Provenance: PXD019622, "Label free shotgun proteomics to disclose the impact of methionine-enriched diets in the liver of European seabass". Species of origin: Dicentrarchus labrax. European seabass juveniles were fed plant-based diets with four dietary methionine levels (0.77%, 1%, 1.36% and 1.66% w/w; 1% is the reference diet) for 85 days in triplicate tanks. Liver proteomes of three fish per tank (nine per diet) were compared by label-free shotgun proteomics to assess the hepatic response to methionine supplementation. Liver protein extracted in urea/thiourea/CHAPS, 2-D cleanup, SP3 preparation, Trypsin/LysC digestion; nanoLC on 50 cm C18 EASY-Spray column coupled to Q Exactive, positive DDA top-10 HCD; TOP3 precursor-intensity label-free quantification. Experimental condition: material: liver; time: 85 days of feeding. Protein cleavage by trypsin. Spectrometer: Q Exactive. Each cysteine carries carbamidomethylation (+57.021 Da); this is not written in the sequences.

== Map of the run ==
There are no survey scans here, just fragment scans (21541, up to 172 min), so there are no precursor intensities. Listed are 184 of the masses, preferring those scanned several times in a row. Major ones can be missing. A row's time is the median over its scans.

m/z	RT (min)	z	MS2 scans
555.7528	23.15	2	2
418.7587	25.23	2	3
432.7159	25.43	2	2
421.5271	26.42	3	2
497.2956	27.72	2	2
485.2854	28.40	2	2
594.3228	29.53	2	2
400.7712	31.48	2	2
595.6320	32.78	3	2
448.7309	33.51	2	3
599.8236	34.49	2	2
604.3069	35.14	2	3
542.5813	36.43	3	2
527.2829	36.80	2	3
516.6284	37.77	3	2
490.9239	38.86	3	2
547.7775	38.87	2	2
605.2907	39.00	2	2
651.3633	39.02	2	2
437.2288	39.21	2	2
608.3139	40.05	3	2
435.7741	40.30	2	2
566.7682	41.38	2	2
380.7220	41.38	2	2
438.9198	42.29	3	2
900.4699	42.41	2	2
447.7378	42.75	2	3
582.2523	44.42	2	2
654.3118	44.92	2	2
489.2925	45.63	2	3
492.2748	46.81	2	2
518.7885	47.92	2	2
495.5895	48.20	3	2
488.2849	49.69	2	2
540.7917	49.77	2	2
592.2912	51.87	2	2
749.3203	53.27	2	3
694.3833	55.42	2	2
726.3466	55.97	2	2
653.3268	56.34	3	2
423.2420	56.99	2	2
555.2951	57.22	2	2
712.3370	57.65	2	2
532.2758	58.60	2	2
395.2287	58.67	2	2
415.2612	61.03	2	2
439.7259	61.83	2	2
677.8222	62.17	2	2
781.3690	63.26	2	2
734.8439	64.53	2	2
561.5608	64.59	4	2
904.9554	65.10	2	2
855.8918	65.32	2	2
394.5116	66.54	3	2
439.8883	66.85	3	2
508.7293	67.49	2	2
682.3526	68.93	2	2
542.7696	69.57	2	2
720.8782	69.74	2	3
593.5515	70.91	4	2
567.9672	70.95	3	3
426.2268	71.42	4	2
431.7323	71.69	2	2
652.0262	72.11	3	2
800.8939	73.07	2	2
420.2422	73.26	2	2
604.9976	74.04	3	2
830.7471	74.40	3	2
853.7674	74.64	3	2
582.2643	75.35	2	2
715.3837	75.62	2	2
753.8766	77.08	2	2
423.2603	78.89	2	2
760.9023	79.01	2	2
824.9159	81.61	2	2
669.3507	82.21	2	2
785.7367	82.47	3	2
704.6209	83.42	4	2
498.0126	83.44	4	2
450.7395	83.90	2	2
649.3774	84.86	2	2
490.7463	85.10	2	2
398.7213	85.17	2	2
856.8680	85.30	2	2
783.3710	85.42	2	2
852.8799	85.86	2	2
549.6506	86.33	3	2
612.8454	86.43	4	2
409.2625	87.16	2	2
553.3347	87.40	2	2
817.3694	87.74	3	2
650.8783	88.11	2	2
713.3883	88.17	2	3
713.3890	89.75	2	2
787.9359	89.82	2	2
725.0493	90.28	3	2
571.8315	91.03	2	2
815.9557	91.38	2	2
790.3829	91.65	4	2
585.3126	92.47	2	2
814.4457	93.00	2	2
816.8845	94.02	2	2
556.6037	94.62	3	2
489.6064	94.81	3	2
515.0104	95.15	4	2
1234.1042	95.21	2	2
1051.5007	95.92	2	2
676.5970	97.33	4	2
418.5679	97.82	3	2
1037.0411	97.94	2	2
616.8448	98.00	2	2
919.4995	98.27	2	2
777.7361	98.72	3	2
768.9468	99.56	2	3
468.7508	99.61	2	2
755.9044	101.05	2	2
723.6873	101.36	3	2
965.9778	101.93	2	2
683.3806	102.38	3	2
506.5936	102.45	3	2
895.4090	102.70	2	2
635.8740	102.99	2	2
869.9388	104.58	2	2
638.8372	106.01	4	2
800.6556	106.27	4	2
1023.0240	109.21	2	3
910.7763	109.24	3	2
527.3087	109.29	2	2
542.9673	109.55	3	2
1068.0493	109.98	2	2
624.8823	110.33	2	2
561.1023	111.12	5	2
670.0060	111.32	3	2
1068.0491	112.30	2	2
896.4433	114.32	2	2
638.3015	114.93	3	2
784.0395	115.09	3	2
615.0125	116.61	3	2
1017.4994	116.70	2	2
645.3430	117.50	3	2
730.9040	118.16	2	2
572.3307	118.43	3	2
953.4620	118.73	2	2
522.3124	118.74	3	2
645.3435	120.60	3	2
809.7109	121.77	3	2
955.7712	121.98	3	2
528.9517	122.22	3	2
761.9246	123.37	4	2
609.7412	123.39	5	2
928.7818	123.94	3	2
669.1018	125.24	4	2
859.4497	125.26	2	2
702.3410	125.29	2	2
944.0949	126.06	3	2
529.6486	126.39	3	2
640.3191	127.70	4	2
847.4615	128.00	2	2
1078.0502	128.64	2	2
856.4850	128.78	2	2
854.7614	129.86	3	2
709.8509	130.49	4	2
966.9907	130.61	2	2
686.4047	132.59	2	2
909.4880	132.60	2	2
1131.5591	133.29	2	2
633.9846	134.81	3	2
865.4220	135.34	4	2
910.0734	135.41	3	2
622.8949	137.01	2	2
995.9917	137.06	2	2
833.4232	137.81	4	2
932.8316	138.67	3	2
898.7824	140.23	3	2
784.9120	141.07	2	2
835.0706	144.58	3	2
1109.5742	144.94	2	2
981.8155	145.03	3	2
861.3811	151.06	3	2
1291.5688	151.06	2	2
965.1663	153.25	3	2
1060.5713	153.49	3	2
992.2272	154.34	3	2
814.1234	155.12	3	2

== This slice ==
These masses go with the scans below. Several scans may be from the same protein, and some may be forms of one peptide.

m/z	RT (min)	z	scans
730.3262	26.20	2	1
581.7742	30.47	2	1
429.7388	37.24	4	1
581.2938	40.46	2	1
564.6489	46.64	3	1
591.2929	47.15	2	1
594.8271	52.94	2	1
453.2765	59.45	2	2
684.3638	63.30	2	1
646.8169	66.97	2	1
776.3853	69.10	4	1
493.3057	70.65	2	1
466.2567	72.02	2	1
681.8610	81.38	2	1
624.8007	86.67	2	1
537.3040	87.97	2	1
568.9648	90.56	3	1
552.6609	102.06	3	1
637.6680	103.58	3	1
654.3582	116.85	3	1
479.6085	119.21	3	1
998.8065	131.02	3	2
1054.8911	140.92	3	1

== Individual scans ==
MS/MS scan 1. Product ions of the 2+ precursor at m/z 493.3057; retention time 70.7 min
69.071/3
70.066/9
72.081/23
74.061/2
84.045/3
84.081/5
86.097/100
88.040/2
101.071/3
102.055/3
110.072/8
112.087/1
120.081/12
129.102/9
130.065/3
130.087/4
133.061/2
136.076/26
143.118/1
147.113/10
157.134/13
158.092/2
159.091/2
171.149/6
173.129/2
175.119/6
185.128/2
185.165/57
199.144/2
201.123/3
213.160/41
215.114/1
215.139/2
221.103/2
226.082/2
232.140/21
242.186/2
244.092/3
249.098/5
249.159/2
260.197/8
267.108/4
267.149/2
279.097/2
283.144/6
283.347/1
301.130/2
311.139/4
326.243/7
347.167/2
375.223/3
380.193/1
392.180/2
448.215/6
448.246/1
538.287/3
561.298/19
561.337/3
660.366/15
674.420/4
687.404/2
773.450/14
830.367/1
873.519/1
Ions assigned: 72.081 imm(V); 74.061 imm(T); 86.097 imm(L/I); 88.040 imm(D); 112.087 imm(R-NH3); 158.092 y(1)-NH3; 175.119 y(1); 185.165 a(2); 213.160 b(2); 215.114 y(2)-NH3; 215.139 internal-LT; 232.140 y(2); 326.243 b(3); 347.167 y(3); 448.215 y(4); 561.298 y(5); 660.366 y(6); 773.450 y(7)
Putative peptide: IVIVLTDGR
Probability correct: 0.99

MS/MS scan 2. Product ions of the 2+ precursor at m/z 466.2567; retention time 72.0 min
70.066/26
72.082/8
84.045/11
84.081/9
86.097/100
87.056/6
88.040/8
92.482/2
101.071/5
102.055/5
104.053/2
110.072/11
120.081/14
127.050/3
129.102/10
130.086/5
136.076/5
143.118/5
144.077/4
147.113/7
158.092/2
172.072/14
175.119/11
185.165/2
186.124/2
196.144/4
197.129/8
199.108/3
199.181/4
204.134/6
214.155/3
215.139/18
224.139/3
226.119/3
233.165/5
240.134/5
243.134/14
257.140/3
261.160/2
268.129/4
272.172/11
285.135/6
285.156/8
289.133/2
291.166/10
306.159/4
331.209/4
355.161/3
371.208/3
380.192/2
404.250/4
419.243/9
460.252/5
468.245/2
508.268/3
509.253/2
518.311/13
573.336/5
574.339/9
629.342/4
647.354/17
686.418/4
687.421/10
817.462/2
Ions assigned: 72.082 imm(V); 84.045 imm(E-H2O); 86.097 imm(L/I); 87.056 a(1); 102.055 imm(E); 104.053 imm(M); 144.077 a(2); 158.092 y(1)-NH3; 172.072 b(2); 175.119 y(1); 215.139 internal-LE-CO; 243.134 internal-LE; 268.129 b(3)-NH3; 285.156 b(3); 289.133 y(2)-NH3; 306.159 y(2); 419.243 y(3); 518.311 y(4); 629.342 y(5)-H2O; 647.354 y(5); 817.462 y(7)
Putative peptide: NGLEVLMR
Probability correct: 0.99

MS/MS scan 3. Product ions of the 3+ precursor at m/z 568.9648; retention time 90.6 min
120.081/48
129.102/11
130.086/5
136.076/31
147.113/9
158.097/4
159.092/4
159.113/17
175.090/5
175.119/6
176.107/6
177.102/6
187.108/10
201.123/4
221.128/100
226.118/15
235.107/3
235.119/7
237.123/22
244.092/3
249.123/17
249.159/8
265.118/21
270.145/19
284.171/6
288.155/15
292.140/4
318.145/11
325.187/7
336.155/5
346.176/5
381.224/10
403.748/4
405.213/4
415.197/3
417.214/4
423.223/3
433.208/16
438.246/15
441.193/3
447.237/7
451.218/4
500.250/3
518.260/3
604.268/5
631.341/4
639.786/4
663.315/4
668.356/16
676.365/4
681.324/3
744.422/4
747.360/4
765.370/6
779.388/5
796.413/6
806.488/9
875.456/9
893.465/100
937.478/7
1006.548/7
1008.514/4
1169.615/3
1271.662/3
Ions assigned: 120.081 imm(F); 129.102 y(1)-H2O; 130.086 y(1)-NH3; 136.076 imm(Y); 147.113 y(1); 159.113 internal-SV-CO; 187.108 internal-SV; 201.123 internal-VT; 221.128 a(2); 226.118 internal-PQ; 235.107 internal-FS; 235.119 internal-PH; 237.123 internal-TY-CO; 249.123 b(2); 265.118 internal-TY; 270.145 internal-SVT-H2O; 284.171 y(2); 288.155 internal-SVT; 292.140 internal-GPH; 318.145 b(3)-H2O; 325.187 internal-PQV; 336.155 b(3); 381.224 y(3); 417.214 b(4)-H2O; 438.246 y(4); 447.237 y(8)^2; 451.218 internal-SVTY; 518.260 b(5)-H2O; 668.356 y(6); 676.365 y(12)-H2O^2; 681.324 b(6)-H2O; 779.388 y(7)-NH3; 796.413 y(7); 893.465 y(8); 1006.548 y(9); 1169.615 y(10)
Putative peptide: TFSVTYIPQVMGPHK
Probability correct: 0.99

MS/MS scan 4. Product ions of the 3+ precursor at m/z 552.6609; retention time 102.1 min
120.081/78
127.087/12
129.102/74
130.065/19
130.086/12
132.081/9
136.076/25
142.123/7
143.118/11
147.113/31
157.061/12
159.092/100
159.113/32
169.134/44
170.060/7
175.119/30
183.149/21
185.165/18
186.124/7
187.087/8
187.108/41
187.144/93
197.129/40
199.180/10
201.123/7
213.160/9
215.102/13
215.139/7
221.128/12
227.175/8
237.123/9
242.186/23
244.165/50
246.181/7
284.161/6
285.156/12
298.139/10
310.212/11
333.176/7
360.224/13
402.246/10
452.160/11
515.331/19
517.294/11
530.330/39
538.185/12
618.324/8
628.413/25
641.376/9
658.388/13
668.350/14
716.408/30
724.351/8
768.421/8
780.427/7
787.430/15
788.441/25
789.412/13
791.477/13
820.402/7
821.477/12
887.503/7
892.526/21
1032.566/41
Ions assigned: 120.081 imm(F); 129.102 y(1)-H2O; 130.086 y(1)-NH3; 147.113 y(1); 159.113 a(2); 187.108 b(2); 244.165 y(2); 284.161 b(3); 310.212 internal-PVL; 641.376 y(5); 788.441 y(6); 789.412 internal-PFFFLH; 1032.566 y(8)
Putative peptide: VSPVLKPFFFLHPK
Probability correct: 0.99

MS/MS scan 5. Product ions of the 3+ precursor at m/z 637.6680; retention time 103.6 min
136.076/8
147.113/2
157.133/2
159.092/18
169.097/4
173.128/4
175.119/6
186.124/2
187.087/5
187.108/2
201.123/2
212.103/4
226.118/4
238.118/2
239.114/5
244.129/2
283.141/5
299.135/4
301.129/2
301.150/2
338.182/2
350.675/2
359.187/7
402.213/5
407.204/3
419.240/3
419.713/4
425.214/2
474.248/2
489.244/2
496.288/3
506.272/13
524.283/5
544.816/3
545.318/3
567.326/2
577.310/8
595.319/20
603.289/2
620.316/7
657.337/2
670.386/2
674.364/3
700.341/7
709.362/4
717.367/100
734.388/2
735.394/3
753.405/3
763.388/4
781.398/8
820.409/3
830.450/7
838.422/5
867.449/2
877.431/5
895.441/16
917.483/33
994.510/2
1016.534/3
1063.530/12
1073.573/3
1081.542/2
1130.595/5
Ions assigned: 159.092 imm(W); 169.097 internal-VS-H2O; 173.128 internal-TV-CO; 175.119 y(1); 187.108 internal-VS; 201.123 internal-TV; 212.103 internal-PN; 226.118 internal-GVS-H2O; 239.114 b(2); 244.129 internal-GVS; 299.135 internal-PNS; 301.129 internal-WGG; 301.150 internal-GGVS; 338.182 b(3); 350.675 y(6)-NH3^2; 359.187 y(6)^2; 402.213 y(3)-NH3; 407.204 b(4)-H2O; 419.240 y(3); 419.713 b(8)^2; 425.214 b(4); 489.244 y(4)-NH3; 496.288 a(5); 506.272 y(4); 524.283 b(5); 567.326 a(6); 577.310 b(6)-H2O; 595.319 b(6); 603.289 y(5)-NH3; 620.316 y(5); 700.341 y(6)-NH3; 717.367 y(6); 753.405 a(7); 763.388 b(7)-H2O; 781.398 b(7); 820.409 b(8)-H2O; 830.450 y(7); 838.422 b(8); 867.449 a(9); 877.431 b(9)-H2O; 895.441 b(9); 917.483 y(8); 994.510 b(10); 1063.530 b(11)-H2O; 1073.573 y(10); 1081.542 b(11); 1130.595 y(11)
Putative peptide: HTVSVAWGGVSIPNSPFR
Probability correct: 0.99

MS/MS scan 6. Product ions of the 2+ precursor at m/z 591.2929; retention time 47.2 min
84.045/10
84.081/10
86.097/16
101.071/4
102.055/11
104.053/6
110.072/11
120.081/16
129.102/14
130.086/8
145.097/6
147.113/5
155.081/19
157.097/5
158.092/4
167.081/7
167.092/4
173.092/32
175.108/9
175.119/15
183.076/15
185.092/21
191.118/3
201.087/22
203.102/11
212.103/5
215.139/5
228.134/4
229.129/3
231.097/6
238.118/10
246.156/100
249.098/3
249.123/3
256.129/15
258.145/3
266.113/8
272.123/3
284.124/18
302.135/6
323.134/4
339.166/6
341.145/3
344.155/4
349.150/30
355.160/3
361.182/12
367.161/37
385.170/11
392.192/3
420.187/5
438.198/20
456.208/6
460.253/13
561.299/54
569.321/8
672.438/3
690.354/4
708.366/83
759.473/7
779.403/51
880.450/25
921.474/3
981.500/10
Ions assigned: 84.045 imm(E-H2O); 102.055 a(1); 120.081 imm(F); 158.092 y(1)-NH3; 173.092 a(2); 175.108 internal-TT-CO; 175.119 y(1); 183.076 b(2)-H2O; 185.092 internal-TT-H2O; 201.087 b(2); 203.102 internal-TT; 229.129 y(2)-NH3; 246.156 y(2); 249.123 internal-FT; 284.124 b(3)-H2O; 302.135 b(3); 344.155 y(3)-NH3; 361.182 y(3); 385.170 b(4)-H2O; 456.208 b(5)-H2O; 460.253 y(4); 561.299 y(5); 690.354 y(6)-H2O; 708.366 y(6); 779.403 y(7); 880.450 y(8); 981.500 y(9)
Putative peptide: EATTAFTVDAR
Probability correct: 0.99

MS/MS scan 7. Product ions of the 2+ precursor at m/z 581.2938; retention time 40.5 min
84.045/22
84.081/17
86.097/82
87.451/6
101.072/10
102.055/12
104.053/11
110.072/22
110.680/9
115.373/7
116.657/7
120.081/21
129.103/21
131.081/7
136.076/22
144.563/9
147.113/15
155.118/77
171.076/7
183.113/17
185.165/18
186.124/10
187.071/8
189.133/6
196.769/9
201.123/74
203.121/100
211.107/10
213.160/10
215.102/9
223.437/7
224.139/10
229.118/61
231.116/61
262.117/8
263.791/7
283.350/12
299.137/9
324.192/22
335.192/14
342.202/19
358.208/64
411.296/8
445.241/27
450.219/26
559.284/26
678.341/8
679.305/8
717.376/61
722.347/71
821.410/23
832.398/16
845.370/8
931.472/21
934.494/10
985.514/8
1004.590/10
Ions assigned: 84.081 imm(K-NH3); 104.053 imm(M); 129.103 y(1)-H2O; 147.113 y(1); 203.121 a(2); 231.116 b(2); 335.192 y(3); 450.219 y(4); 717.376 y(7); 832.398 y(8); 931.472 y(9)
Putative peptide: VMVDPAVDTSK
Probability correct: 0.99
Probably mixed in: EVLVYNSPGGK, charge 2, m/z 581.81; its peaks: 229.118 b(2); 342.202 b(3); 358.208 y(4); 445.241 y(5); 559.284 y(6); 722.347 y(7); 821.410 y(8); 934.494 y(9)

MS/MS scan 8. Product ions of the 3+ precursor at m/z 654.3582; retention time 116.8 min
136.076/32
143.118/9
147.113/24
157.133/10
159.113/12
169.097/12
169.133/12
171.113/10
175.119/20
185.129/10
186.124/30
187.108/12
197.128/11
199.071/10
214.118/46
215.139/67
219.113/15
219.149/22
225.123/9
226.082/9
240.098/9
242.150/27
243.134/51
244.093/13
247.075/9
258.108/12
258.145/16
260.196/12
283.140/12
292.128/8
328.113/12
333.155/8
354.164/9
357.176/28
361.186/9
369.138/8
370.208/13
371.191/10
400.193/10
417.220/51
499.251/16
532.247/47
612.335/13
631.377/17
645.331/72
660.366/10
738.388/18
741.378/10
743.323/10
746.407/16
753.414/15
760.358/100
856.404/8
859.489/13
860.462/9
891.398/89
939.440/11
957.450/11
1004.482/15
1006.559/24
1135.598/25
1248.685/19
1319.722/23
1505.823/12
Ions assigned: 147.113 y(1); 215.139 a(2); 225.123 b(2)-H2O; 243.134 b(2); 258.145 internal-SVA; 260.196 y(2); 357.176 b(3); 631.377 y(5); 660.366 y(11)^2; 746.407 y(6); 753.414 y(13)^2; 859.489 y(7); 1006.559 y(8); 1135.598 y(9); 1248.685 y(10); 1319.722 y(11); 1505.823 y(13)
Putative peptide: LENVSVALEFLDKENIK
Probability correct: 0.99
Probably mixed in: LQQELEDTLMDLDNQR, charge 3, m/z 654.32; its peaks: 175.119 y(1); 242.150 b(2); 370.208 b(3); 417.220 y(3); 499.251 b(4); 532.247 y(4); 612.335 b(5); 645.331 y(5); 741.378 b(6); 760.358 y(6); 856.404 b(7); 891.398 y(7); 957.450 b(8); 1004.482 y(8)

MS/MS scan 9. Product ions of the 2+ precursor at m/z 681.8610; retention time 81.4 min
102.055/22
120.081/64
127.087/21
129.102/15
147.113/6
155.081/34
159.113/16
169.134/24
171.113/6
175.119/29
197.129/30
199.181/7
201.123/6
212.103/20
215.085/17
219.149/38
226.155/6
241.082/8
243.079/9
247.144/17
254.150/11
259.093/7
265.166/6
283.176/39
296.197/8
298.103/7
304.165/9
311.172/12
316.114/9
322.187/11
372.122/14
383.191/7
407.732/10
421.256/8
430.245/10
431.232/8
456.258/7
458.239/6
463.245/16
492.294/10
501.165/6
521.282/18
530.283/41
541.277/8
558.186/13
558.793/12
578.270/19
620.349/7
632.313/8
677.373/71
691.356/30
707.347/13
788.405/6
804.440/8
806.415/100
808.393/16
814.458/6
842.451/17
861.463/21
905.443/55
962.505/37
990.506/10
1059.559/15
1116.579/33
Ions assigned: 102.055 imm(E); 120.081 imm(F); 127.087 internal-GP-CO; 155.081 internal-GP; 171.113 internal-AV; 175.119 y(1); 212.103 internal-GPG; 219.149 a(2); 247.144 b(2); 254.150 internal-PGV; 304.165 b(3); 311.172 internal-GPGV; 322.187 y(2); 383.191 internal-PGVE; 421.256 y(3); 430.245 a(5); 458.239 b(5); 492.294 y(4); 521.282 y(10)-H2O^2; 530.283 y(10)^2; 558.793 y(11)^2; 620.349 y(5); 677.373 y(6); 788.405 y(7)-H2O; 806.415 y(7); 962.505 y(9); 1059.559 y(10); 1116.579 y(11)
Putative peptide: VFGPGVEGQAVFR
Probability correct: 0.99

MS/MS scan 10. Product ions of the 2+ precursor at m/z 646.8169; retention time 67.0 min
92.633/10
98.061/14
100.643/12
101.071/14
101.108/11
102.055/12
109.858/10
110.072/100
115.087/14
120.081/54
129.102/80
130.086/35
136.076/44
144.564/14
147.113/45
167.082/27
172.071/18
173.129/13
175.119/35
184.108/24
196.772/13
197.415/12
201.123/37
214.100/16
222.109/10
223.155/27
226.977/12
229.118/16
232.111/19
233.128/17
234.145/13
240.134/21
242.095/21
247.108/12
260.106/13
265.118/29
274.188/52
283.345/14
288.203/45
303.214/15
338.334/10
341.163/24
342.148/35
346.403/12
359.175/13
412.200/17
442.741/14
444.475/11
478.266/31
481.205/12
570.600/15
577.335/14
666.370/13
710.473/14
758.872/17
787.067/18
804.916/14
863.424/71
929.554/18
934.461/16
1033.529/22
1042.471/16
Ions assigned: 101.071 a(1); 102.055 imm(E); 136.076 imm(Y); 175.119 y(1); 232.111 a(2); 242.095 b(2)-H2O; 260.106 b(2); 288.203 y(2); 341.163 b(3)-H2O; 342.148 b(3)-NH3; 359.175 b(3); 412.200 b(4)-H2O; 863.424 y(7); 934.461 y(8); 1033.529 y(9)
Putative peptide: QMVAPYAEDLR
Probability correct: 0.99

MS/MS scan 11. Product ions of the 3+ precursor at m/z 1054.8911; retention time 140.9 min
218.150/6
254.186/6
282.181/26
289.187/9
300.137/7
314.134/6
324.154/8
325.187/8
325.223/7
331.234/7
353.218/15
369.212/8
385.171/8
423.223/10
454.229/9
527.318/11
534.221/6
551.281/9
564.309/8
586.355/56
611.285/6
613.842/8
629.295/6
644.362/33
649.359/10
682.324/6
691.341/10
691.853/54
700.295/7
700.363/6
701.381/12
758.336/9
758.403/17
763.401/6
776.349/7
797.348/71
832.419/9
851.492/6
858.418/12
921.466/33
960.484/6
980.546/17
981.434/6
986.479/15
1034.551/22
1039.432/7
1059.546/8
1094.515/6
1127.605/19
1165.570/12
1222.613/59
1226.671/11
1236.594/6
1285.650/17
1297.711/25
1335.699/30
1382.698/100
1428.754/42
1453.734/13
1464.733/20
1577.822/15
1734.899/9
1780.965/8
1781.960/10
Ions assigned: 218.150 y(2); 282.181 internal-PAL; 289.187 y(3); 300.137 internal-AMP; 324.154 internal-PPE; 325.187 internal-PNL; 353.218 internal-PALA; 369.212 internal-PSLA; 423.223 internal-PPEV; 454.229 internal-PNLE; 527.318 b(5); 551.281 internal-PPEVQ; 564.309 b(10)^2; 586.355 y(6); 613.842 b(11)^2; 649.359 b(12)^2; 682.324 internal-PPEVQM; 691.853 y(13)^2; 700.295 internal-PEVQMD; 700.363 internal-PNLEFV; 701.381 y(7); 763.401 b(14)^2; 832.419 y(8); 851.492 b(8); 960.484 y(9); 980.546 b(9); 1059.546 y(10); 1127.605 b(10); 1226.671 b(11); 1285.650 y(12); 1297.711 b(12); 1382.698 y(13); 1428.754 b(13); 1453.734 y(14); 1464.733 b(28)-NH3^2; 1734.899 y(17); 1780.965 b(17); 1781.960 b(17) isotope
Putative peptide: KLIGDPNLEFVAMPALAPPEVQMDPSLAAK
Probability correct: 0.99

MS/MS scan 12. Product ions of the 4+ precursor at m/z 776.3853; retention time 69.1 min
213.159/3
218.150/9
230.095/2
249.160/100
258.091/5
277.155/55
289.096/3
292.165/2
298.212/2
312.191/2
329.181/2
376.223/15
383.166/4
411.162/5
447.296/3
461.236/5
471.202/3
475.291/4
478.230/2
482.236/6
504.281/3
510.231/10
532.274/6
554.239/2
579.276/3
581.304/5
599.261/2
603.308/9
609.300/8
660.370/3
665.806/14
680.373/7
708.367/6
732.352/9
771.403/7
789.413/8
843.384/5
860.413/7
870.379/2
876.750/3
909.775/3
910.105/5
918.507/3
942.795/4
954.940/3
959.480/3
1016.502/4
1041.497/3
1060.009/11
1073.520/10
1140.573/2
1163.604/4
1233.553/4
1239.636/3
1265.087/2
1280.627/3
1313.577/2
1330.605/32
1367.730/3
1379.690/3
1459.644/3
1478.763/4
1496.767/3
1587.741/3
Ions assigned: 213.159 internal-IV; 218.150 y(2); 230.095 internal-PC-CO; 249.160 a(2); 258.091 internal-PC; 277.155 b(2); 292.165 internal-YK; 298.212 internal-VVV; 312.191 internal-PIT; 329.181 y(3)-H2O; 376.223 b(3); 411.162 internal-TDGH; 447.296 a(4); 461.236 y(4); 471.202 internal-PCGGV; 475.291 b(4); 478.230 internal-GYKE; 532.274 y(5); 599.261 internal-PCGGVQ; 603.308 y(6); 660.370 internal-PITGYK; 665.806 y(13)^2; 732.352 y(7); 843.384 y(8)-NH3; 860.413 y(8); 876.750 y(25)^3; 909.775 y(26)^3; 910.105 y(26)^3 isotope; 942.795 y(27)^3; 954.940 y(18)^2; 959.480 y(9); 1016.502 y(10); 1060.009 y(20)^2; 1073.520 y(11); 1233.553 y(12); 1265.087 y(24)^2; 1313.577 y(13)-NH3; 1330.605 y(13); 1459.644 y(14); 1587.741 y(15)
Putative peptide: YIVVVTDGHPITGYKEPCGGVQEAANEAK
Probability correct: 0.99

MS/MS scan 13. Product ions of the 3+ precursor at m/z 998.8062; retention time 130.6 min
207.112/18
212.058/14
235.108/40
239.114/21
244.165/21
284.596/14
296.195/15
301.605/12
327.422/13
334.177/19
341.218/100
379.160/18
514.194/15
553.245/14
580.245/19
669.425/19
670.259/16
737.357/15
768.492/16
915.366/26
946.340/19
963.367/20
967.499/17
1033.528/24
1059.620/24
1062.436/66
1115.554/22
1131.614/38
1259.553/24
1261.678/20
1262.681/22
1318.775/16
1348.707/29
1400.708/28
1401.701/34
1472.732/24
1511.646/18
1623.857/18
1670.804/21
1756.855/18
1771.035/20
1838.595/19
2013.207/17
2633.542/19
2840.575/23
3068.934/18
Ions assigned: 244.165 y(2); 296.195 internal-PVV; 334.177 internal-SFV; 341.218 y(3); 514.194 internal-PDWD; 669.425 y(6); 768.492 y(7); 915.366 b(8); 1059.620 y(10); 1062.436 b(9); 1261.678 y(12); 1262.681 y(12) isotope; 1348.707 y(13)
Putative peptide: VPDWDNMGFPVVECSSDGSFVLSKPPK
Probability correct: 0.90

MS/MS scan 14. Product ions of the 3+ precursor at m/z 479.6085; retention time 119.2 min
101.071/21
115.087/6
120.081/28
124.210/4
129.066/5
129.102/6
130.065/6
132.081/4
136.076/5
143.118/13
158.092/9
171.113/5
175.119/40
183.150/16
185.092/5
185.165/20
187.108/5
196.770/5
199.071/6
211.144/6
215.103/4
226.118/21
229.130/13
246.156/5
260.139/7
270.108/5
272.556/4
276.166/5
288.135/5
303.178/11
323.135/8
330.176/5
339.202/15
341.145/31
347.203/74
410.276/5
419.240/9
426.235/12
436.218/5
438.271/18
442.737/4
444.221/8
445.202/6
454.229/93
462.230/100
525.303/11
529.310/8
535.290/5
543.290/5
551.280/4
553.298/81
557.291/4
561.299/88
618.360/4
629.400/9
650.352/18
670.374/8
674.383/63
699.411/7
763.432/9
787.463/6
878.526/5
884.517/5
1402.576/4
Ions assigned: none
Putative peptide: no reliable match

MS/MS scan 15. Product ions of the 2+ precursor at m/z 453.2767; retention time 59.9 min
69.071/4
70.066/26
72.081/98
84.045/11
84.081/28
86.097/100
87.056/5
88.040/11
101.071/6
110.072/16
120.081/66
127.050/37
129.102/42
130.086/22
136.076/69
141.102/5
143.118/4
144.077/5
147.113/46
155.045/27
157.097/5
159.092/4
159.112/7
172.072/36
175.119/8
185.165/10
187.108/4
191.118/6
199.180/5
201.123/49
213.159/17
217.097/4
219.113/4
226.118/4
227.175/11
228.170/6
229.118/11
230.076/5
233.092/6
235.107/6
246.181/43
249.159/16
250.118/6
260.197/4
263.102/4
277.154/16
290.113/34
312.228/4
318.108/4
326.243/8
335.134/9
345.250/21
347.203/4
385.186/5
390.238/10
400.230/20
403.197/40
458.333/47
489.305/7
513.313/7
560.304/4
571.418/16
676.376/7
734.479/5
Ions assigned: 72.081 imm(V); 84.081 imm(K-NH3); 86.097 imm(L/I); 87.056 imm(N); 129.102 y(1)-H2O; 130.086 y(1)-NH3; 136.076 imm(Y); 144.077 a(2); 147.113 y(1); 155.045 b(2)-NH3; 172.072 b(2); 185.165 internal-LV-CO; 199.180 internal-IL-CO; 213.159 internal-LV; 227.175 internal-IL; 228.170 y(2)-H2O; 246.181 y(2); 249.159 internal-YI-CO; 277.154 internal-YI; 312.228 internal-LVV; 318.108 b(3)-NH3; 326.243 internal-ILV; 335.134 b(3); 345.250 y(3); 390.238 internal-YIL; 458.333 y(4); 489.305 internal-YILV; 571.418 y(5); 734.479 y(6)
Putative peptide: GNYILVVK
Probability correct: 0.99

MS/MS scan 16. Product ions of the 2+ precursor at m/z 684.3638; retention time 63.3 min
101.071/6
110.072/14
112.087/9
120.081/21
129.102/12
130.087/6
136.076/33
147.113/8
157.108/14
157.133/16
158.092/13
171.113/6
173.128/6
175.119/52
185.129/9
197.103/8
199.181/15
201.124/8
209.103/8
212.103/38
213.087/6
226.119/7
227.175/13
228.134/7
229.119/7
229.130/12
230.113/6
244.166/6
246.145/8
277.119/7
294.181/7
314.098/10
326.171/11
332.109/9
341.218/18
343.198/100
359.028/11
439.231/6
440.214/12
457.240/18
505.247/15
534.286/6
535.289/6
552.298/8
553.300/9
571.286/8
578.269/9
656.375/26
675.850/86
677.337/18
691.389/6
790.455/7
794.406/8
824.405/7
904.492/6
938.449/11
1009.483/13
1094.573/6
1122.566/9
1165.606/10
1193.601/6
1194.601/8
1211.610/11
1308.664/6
Ions assigned: 112.087 imm(R-NH3); 120.081 imm(F); 136.076 imm(Y); 157.108 y(1)-H2O; 158.092 y(1)-NH3; 175.119 y(1); 197.103 b(2)-NH3; 229.130 y(2)-NH3; 505.247 b(9)^2; 578.269 b(5); 675.850 p-NH3^2; 677.337 b(6); 691.389 y(6); 790.455 y(7); 824.405 b(7); 904.492 y(8); 938.449 b(8); 1009.483 b(9); 1094.573 a(10); 1122.566 b(10); 1165.606 a(11); 1193.601 b(11); 1194.601 y(11)-NH3; 1211.610 y(11)
Putative peptide: RGYSNVFNALAR
Probability correct: 0.99

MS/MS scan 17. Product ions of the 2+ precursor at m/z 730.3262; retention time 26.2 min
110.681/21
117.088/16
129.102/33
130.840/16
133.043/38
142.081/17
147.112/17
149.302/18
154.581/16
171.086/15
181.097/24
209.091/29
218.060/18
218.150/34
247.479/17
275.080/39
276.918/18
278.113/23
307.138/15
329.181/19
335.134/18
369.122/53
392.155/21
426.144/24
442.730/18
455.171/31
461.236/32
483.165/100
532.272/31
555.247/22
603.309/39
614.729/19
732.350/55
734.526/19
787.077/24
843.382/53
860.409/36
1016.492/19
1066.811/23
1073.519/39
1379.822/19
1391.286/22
Against scan 12, this peptide measures about 1642.87 Da lighter. The peaks in common include that scan's y(2), y(4), y(5), y(6), y(7), y(8), y(10) and y(11).
Ions assigned: 129.102 y(1)-H2O; 133.043 imm(C(cam)); 147.112 y(1); 209.091 b(2)-H2O; 218.060 internal-CG; 218.150 y(2); 275.080 internal-CGG; 329.181 y(3)-H2O; 369.122 b(3)-H2O; 426.144 b(4)-H2O; 461.236 y(4); 483.165 b(5)-H2O; 532.272 y(5); 603.309 y(6); 732.350 y(7); 843.382 y(8)-NH3; 860.409 y(8); 1016.492 y(10); 1073.519 y(11)
Putative peptide: EPCGGVQEAANEAK
Probability correct: 0.99

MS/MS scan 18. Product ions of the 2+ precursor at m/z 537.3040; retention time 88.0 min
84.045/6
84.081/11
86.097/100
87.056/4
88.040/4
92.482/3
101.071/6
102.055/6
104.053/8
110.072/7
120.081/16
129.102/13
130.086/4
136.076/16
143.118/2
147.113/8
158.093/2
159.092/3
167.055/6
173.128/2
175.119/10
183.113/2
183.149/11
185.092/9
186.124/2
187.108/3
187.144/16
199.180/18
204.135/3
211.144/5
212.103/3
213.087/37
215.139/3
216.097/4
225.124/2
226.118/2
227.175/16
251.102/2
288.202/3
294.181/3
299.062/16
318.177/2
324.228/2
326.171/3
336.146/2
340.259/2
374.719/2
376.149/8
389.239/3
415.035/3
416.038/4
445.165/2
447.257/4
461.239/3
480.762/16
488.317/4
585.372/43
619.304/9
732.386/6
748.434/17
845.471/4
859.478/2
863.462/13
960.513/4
Ions assigned: 86.097 imm(L/I); 88.040 imm(D); 136.076 imm(Y); 158.093 y(1)-NH3; 175.119 y(1); 183.149 a(2); 185.092 internal-PS; 199.180 internal-LL-CO; 211.144 b(2); 213.087 internal-PD; 227.175 internal-LL; 288.202 y(2); 326.171 b(3); 374.719 y(6)^2; 376.149 internal-PDY; 461.239 internal-YPSL; 480.762 y(8)^2; 488.317 y(4); 585.372 y(5); 748.434 y(6); 863.462 y(7); 960.513 y(8)
Putative peptide: IPDYPSLLR
Probability correct: 0.99

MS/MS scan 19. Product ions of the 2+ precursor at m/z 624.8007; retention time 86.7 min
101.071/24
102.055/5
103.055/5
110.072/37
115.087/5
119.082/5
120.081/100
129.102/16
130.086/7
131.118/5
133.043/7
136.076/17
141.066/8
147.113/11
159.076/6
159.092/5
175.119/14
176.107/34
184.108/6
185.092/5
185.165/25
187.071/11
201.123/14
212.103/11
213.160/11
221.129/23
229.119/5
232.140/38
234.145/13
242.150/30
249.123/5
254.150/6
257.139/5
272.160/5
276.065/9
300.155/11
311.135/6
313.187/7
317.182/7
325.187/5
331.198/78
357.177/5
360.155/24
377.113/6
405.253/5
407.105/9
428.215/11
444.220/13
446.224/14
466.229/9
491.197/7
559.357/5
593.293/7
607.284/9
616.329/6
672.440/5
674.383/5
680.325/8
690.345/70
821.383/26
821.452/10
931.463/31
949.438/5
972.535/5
Ions assigned: 101.071 imm(Q); 120.081 imm(F); 129.102 y(1)-H2O; 130.086 y(1)-NH3; 147.113 y(1); 159.076 a(2); 185.092 internal-PS; 187.071 b(2); 201.123 internal-DI-CO; 229.119 internal-DI; 234.145 y(2); 242.150 internal-IQ; 272.160 a(3); 300.155 b(3); 313.187 y(3)-H2O; 331.198 y(3); 357.177 internal-DIQ; 360.155 internal-PFD; 428.215 b(4); 446.224 y(4); 491.197 internal-MPFD; 593.293 y(5); 690.345 y(6); 821.383 y(7); 949.438 y(8)
Putative peptide: ADIQMPFDPSK
Probability correct: 0.99

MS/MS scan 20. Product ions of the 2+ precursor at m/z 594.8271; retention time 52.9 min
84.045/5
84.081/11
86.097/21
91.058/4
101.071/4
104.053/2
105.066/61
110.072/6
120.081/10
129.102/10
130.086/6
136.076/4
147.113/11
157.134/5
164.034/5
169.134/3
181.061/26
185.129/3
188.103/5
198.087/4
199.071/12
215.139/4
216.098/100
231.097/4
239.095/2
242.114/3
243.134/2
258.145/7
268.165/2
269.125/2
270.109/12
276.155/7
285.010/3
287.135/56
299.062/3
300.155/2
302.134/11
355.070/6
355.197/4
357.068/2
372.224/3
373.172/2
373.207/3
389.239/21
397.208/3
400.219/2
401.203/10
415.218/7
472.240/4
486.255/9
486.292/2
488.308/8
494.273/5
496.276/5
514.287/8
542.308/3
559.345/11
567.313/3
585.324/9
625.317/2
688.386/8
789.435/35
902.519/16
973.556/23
Ions assigned: 84.045 imm(E-H2O); 84.081 imm(K-NH3); 86.097 imm(L/I); 101.071 imm(Q); 129.102 y(1)-H2O; 130.086 y(1)-NH3; 147.113 y(1); 157.134 internal-AI-CO; 185.129 internal-AI; 188.103 a(2); 198.087 b(2)-H2O; 199.071 b(2)-NH3; 215.139 internal-IT; 216.098 b(2); 231.097 internal-TE; 243.134 internal-LE; 258.145 y(2)-H2O; 269.125 b(3)-H2O; 270.109 b(3)-NH3; 276.155 y(2); 287.135 b(3); 300.155 internal-EAV; 302.134 internal-TEA; 372.224 a(4); 389.239 y(3); 400.219 b(4); 401.203 internal-TEAV; 415.218 internal-AITE; 488.308 y(4); 559.345 y(5); 688.386 y(6); 789.435 y(7); 902.519 y(8); 973.556 y(9)
Putative peptide: SQAITEAVLEK
Probability correct: 0.99

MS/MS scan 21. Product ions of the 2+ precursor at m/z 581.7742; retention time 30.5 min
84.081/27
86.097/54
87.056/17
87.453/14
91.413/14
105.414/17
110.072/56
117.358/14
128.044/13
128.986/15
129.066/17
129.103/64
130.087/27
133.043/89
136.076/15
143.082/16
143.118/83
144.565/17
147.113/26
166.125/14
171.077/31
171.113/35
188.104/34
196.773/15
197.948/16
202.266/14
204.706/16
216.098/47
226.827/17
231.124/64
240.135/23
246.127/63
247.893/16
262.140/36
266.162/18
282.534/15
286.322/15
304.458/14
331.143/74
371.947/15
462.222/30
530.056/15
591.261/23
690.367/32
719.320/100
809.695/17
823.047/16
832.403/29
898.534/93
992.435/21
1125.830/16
Ions assigned: 84.081 imm(K-NH3); 86.097 imm(L/I); 129.103 y(1)-H2O; 130.087 y(1)-NH3; 133.043 imm(C(cam)); 143.118 a(2); 147.113 y(1); 171.113 b(2); 262.140 y(2); 331.143 b(3); 462.222 y(4); 591.261 y(5); 719.320 y(7); 832.403 y(8); 992.435 y(9)
Putative peptide: AVCLGAEAEDK
Probability correct: 0.99

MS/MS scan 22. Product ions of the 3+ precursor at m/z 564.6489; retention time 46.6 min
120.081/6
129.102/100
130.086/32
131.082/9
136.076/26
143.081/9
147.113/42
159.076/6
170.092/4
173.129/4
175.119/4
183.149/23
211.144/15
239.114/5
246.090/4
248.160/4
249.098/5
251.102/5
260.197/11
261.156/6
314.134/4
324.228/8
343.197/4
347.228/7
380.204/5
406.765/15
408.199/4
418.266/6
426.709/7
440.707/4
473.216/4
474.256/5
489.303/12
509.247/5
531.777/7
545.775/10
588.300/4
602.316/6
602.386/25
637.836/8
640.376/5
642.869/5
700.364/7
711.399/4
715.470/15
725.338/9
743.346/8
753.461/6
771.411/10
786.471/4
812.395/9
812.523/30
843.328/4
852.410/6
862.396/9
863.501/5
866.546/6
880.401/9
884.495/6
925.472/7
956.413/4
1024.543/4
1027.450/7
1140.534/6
Ions assigned: 120.081 imm(F); 129.102 y(1)-H2O; 130.086 y(1)-NH3; 131.082 internal-AS-CO; 143.081 b(2); 147.113 y(1); 159.076 internal-AS; 183.149 internal-PL-CO; 211.144 internal-PL; 239.114 internal-HT; 260.197 y(2); 324.228 internal-PLL; 343.197 internal-LAAS; 347.228 y(3); 380.204 a(4); 406.765 y(8)^2; 408.199 b(4); 418.266 y(4); 440.707 b(8)^2; 473.216 internal-HTFS; 489.303 y(5); 509.247 b(5); 545.775 b(10)^2; 602.316 b(11)^2; 602.386 y(6); 637.836 b(12)^2; 642.869 y(12)^2; 711.399 y(13)^2; 715.470 y(7); 725.338 b(7)-H2O; 743.346 b(7); 812.523 y(8); 852.410 a(8); 862.396 b(8)-H2O; 880.401 b(8)
Putative peptide: AAQHTFSHPLLAASLK
Probability correct: 0.90

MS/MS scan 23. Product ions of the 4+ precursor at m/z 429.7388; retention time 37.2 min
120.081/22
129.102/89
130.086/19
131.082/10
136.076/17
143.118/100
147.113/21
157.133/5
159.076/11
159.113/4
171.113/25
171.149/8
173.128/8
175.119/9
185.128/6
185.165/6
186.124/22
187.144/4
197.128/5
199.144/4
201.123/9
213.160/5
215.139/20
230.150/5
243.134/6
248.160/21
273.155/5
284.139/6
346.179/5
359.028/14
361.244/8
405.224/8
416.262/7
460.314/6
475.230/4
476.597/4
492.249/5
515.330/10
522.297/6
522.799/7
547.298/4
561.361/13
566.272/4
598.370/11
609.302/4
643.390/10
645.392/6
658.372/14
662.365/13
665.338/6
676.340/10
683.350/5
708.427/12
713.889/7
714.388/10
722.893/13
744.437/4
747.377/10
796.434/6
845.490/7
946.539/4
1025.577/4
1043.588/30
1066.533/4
Ions assigned: 120.081 imm(F); 129.102 y(1)-H2O; 130.086 y(1)-NH3; 131.082 a(2); 147.113 y(1); 159.076 b(2); 230.150 y(2)-H2O; 248.160 y(2); 273.155 internal-SGK; 361.244 y(3); 460.314 y(4); 522.297 y(9)^2; 522.799 y(9)^2 isotope; 561.361 y(5); 658.372 y(12)^2; 683.350 internal-PTHFTV; 708.427 y(6); 713.889 y(13)-H2O^2; 714.388 y(13)-H2O^2 isotope; 722.893 y(13)^2; 845.490 y(7); 946.539 y(8); 1025.577 y(9)-H2O; 1043.588 y(9)
Putative peptide: TGIESGKPTHFTVLTK
Probability correct: 0.99

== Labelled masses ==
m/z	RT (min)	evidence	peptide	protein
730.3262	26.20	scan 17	EPCGGVQEAANEAK	col6a1
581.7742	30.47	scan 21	AVCLGAEAEDK	npm1b
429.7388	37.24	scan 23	TGIESGKPTHFTVLTK	flnbl
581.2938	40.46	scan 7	VMVDPAVDTSK	flnbl
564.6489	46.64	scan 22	AAQHTFSHPLLAASLK	Transducin beta-like protein 2 (A0A8C4F1F4)
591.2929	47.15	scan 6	EATTAFTVDAR	flnbl
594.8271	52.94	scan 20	SQAITEAVLEK	col6a1
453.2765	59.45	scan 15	GNYILVVK	flnbl
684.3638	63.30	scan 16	RGYSNVFNALAR	slc25a11
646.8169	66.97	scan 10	QMVAPYAEDLR	Apolipoprotein A-IV (A0A8C4DA12)
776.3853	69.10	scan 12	YIVVVTDGHPITGYKEPCGGVQEAANEAK	col6a1
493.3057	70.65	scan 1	IVIVLTDGR	col6a1
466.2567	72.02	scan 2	NGLEVLMR	slc25a11
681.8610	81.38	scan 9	VFGPGVEGQAVFR	flnbl
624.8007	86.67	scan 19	ADIQMPFDPSK	flnbl
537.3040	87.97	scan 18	IPDYPSLLR	col6a1
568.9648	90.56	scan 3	TFSVTYIPQVMGPHK	flnbl
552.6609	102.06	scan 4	VSPVLKPFFFLHPK	lratb.1
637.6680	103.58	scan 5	HTVSVAWGGVSIPNSPFR	flnbl
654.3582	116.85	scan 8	LENVSVALEFLDKENIK	flnbl
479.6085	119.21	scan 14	no label	-
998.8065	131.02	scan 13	VPDWDNMGFPVVECSSDGSFVLSKPPK	lratb.1
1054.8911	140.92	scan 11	KLIGDPNLEFVAMPALAPPEVQMDPSLAAK	ran

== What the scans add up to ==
- Scans 1, 12, 17, 18 and 20: 5 peptides of VWFA domain-containing protein (col6a1, A0A8P4GLQ6). These scans cover residues 148-176, 714-722, 929-939 and 987-995 of its 1009 residues.
- Scans 2 and 16: 2 peptides of Mitochondrial 2-oxoglutarate/malate carrier protein (slc25a11, A0A8P4KBG6). These scans cover residues 158-169 and 260-267 of its 313 residues.
- Scans 3, 5, 6, 7, 8, 9, 15, 19 and 23: 9 peptides of Filamin B (flnbl, A0A8C4ELE5). These scans cover residues 77-93, 312-326, 715-732, 857-872, 1120-1130, 1227-1237, 1240-1263 and 2592-2599 of its 2615 residues.
- Scans 4 and 13: 2 peptides of Uncharacterized protein (lratb.1, A0A8P4G4U9). These scans cover residues 266-292 and 473-486 of its 648 residues.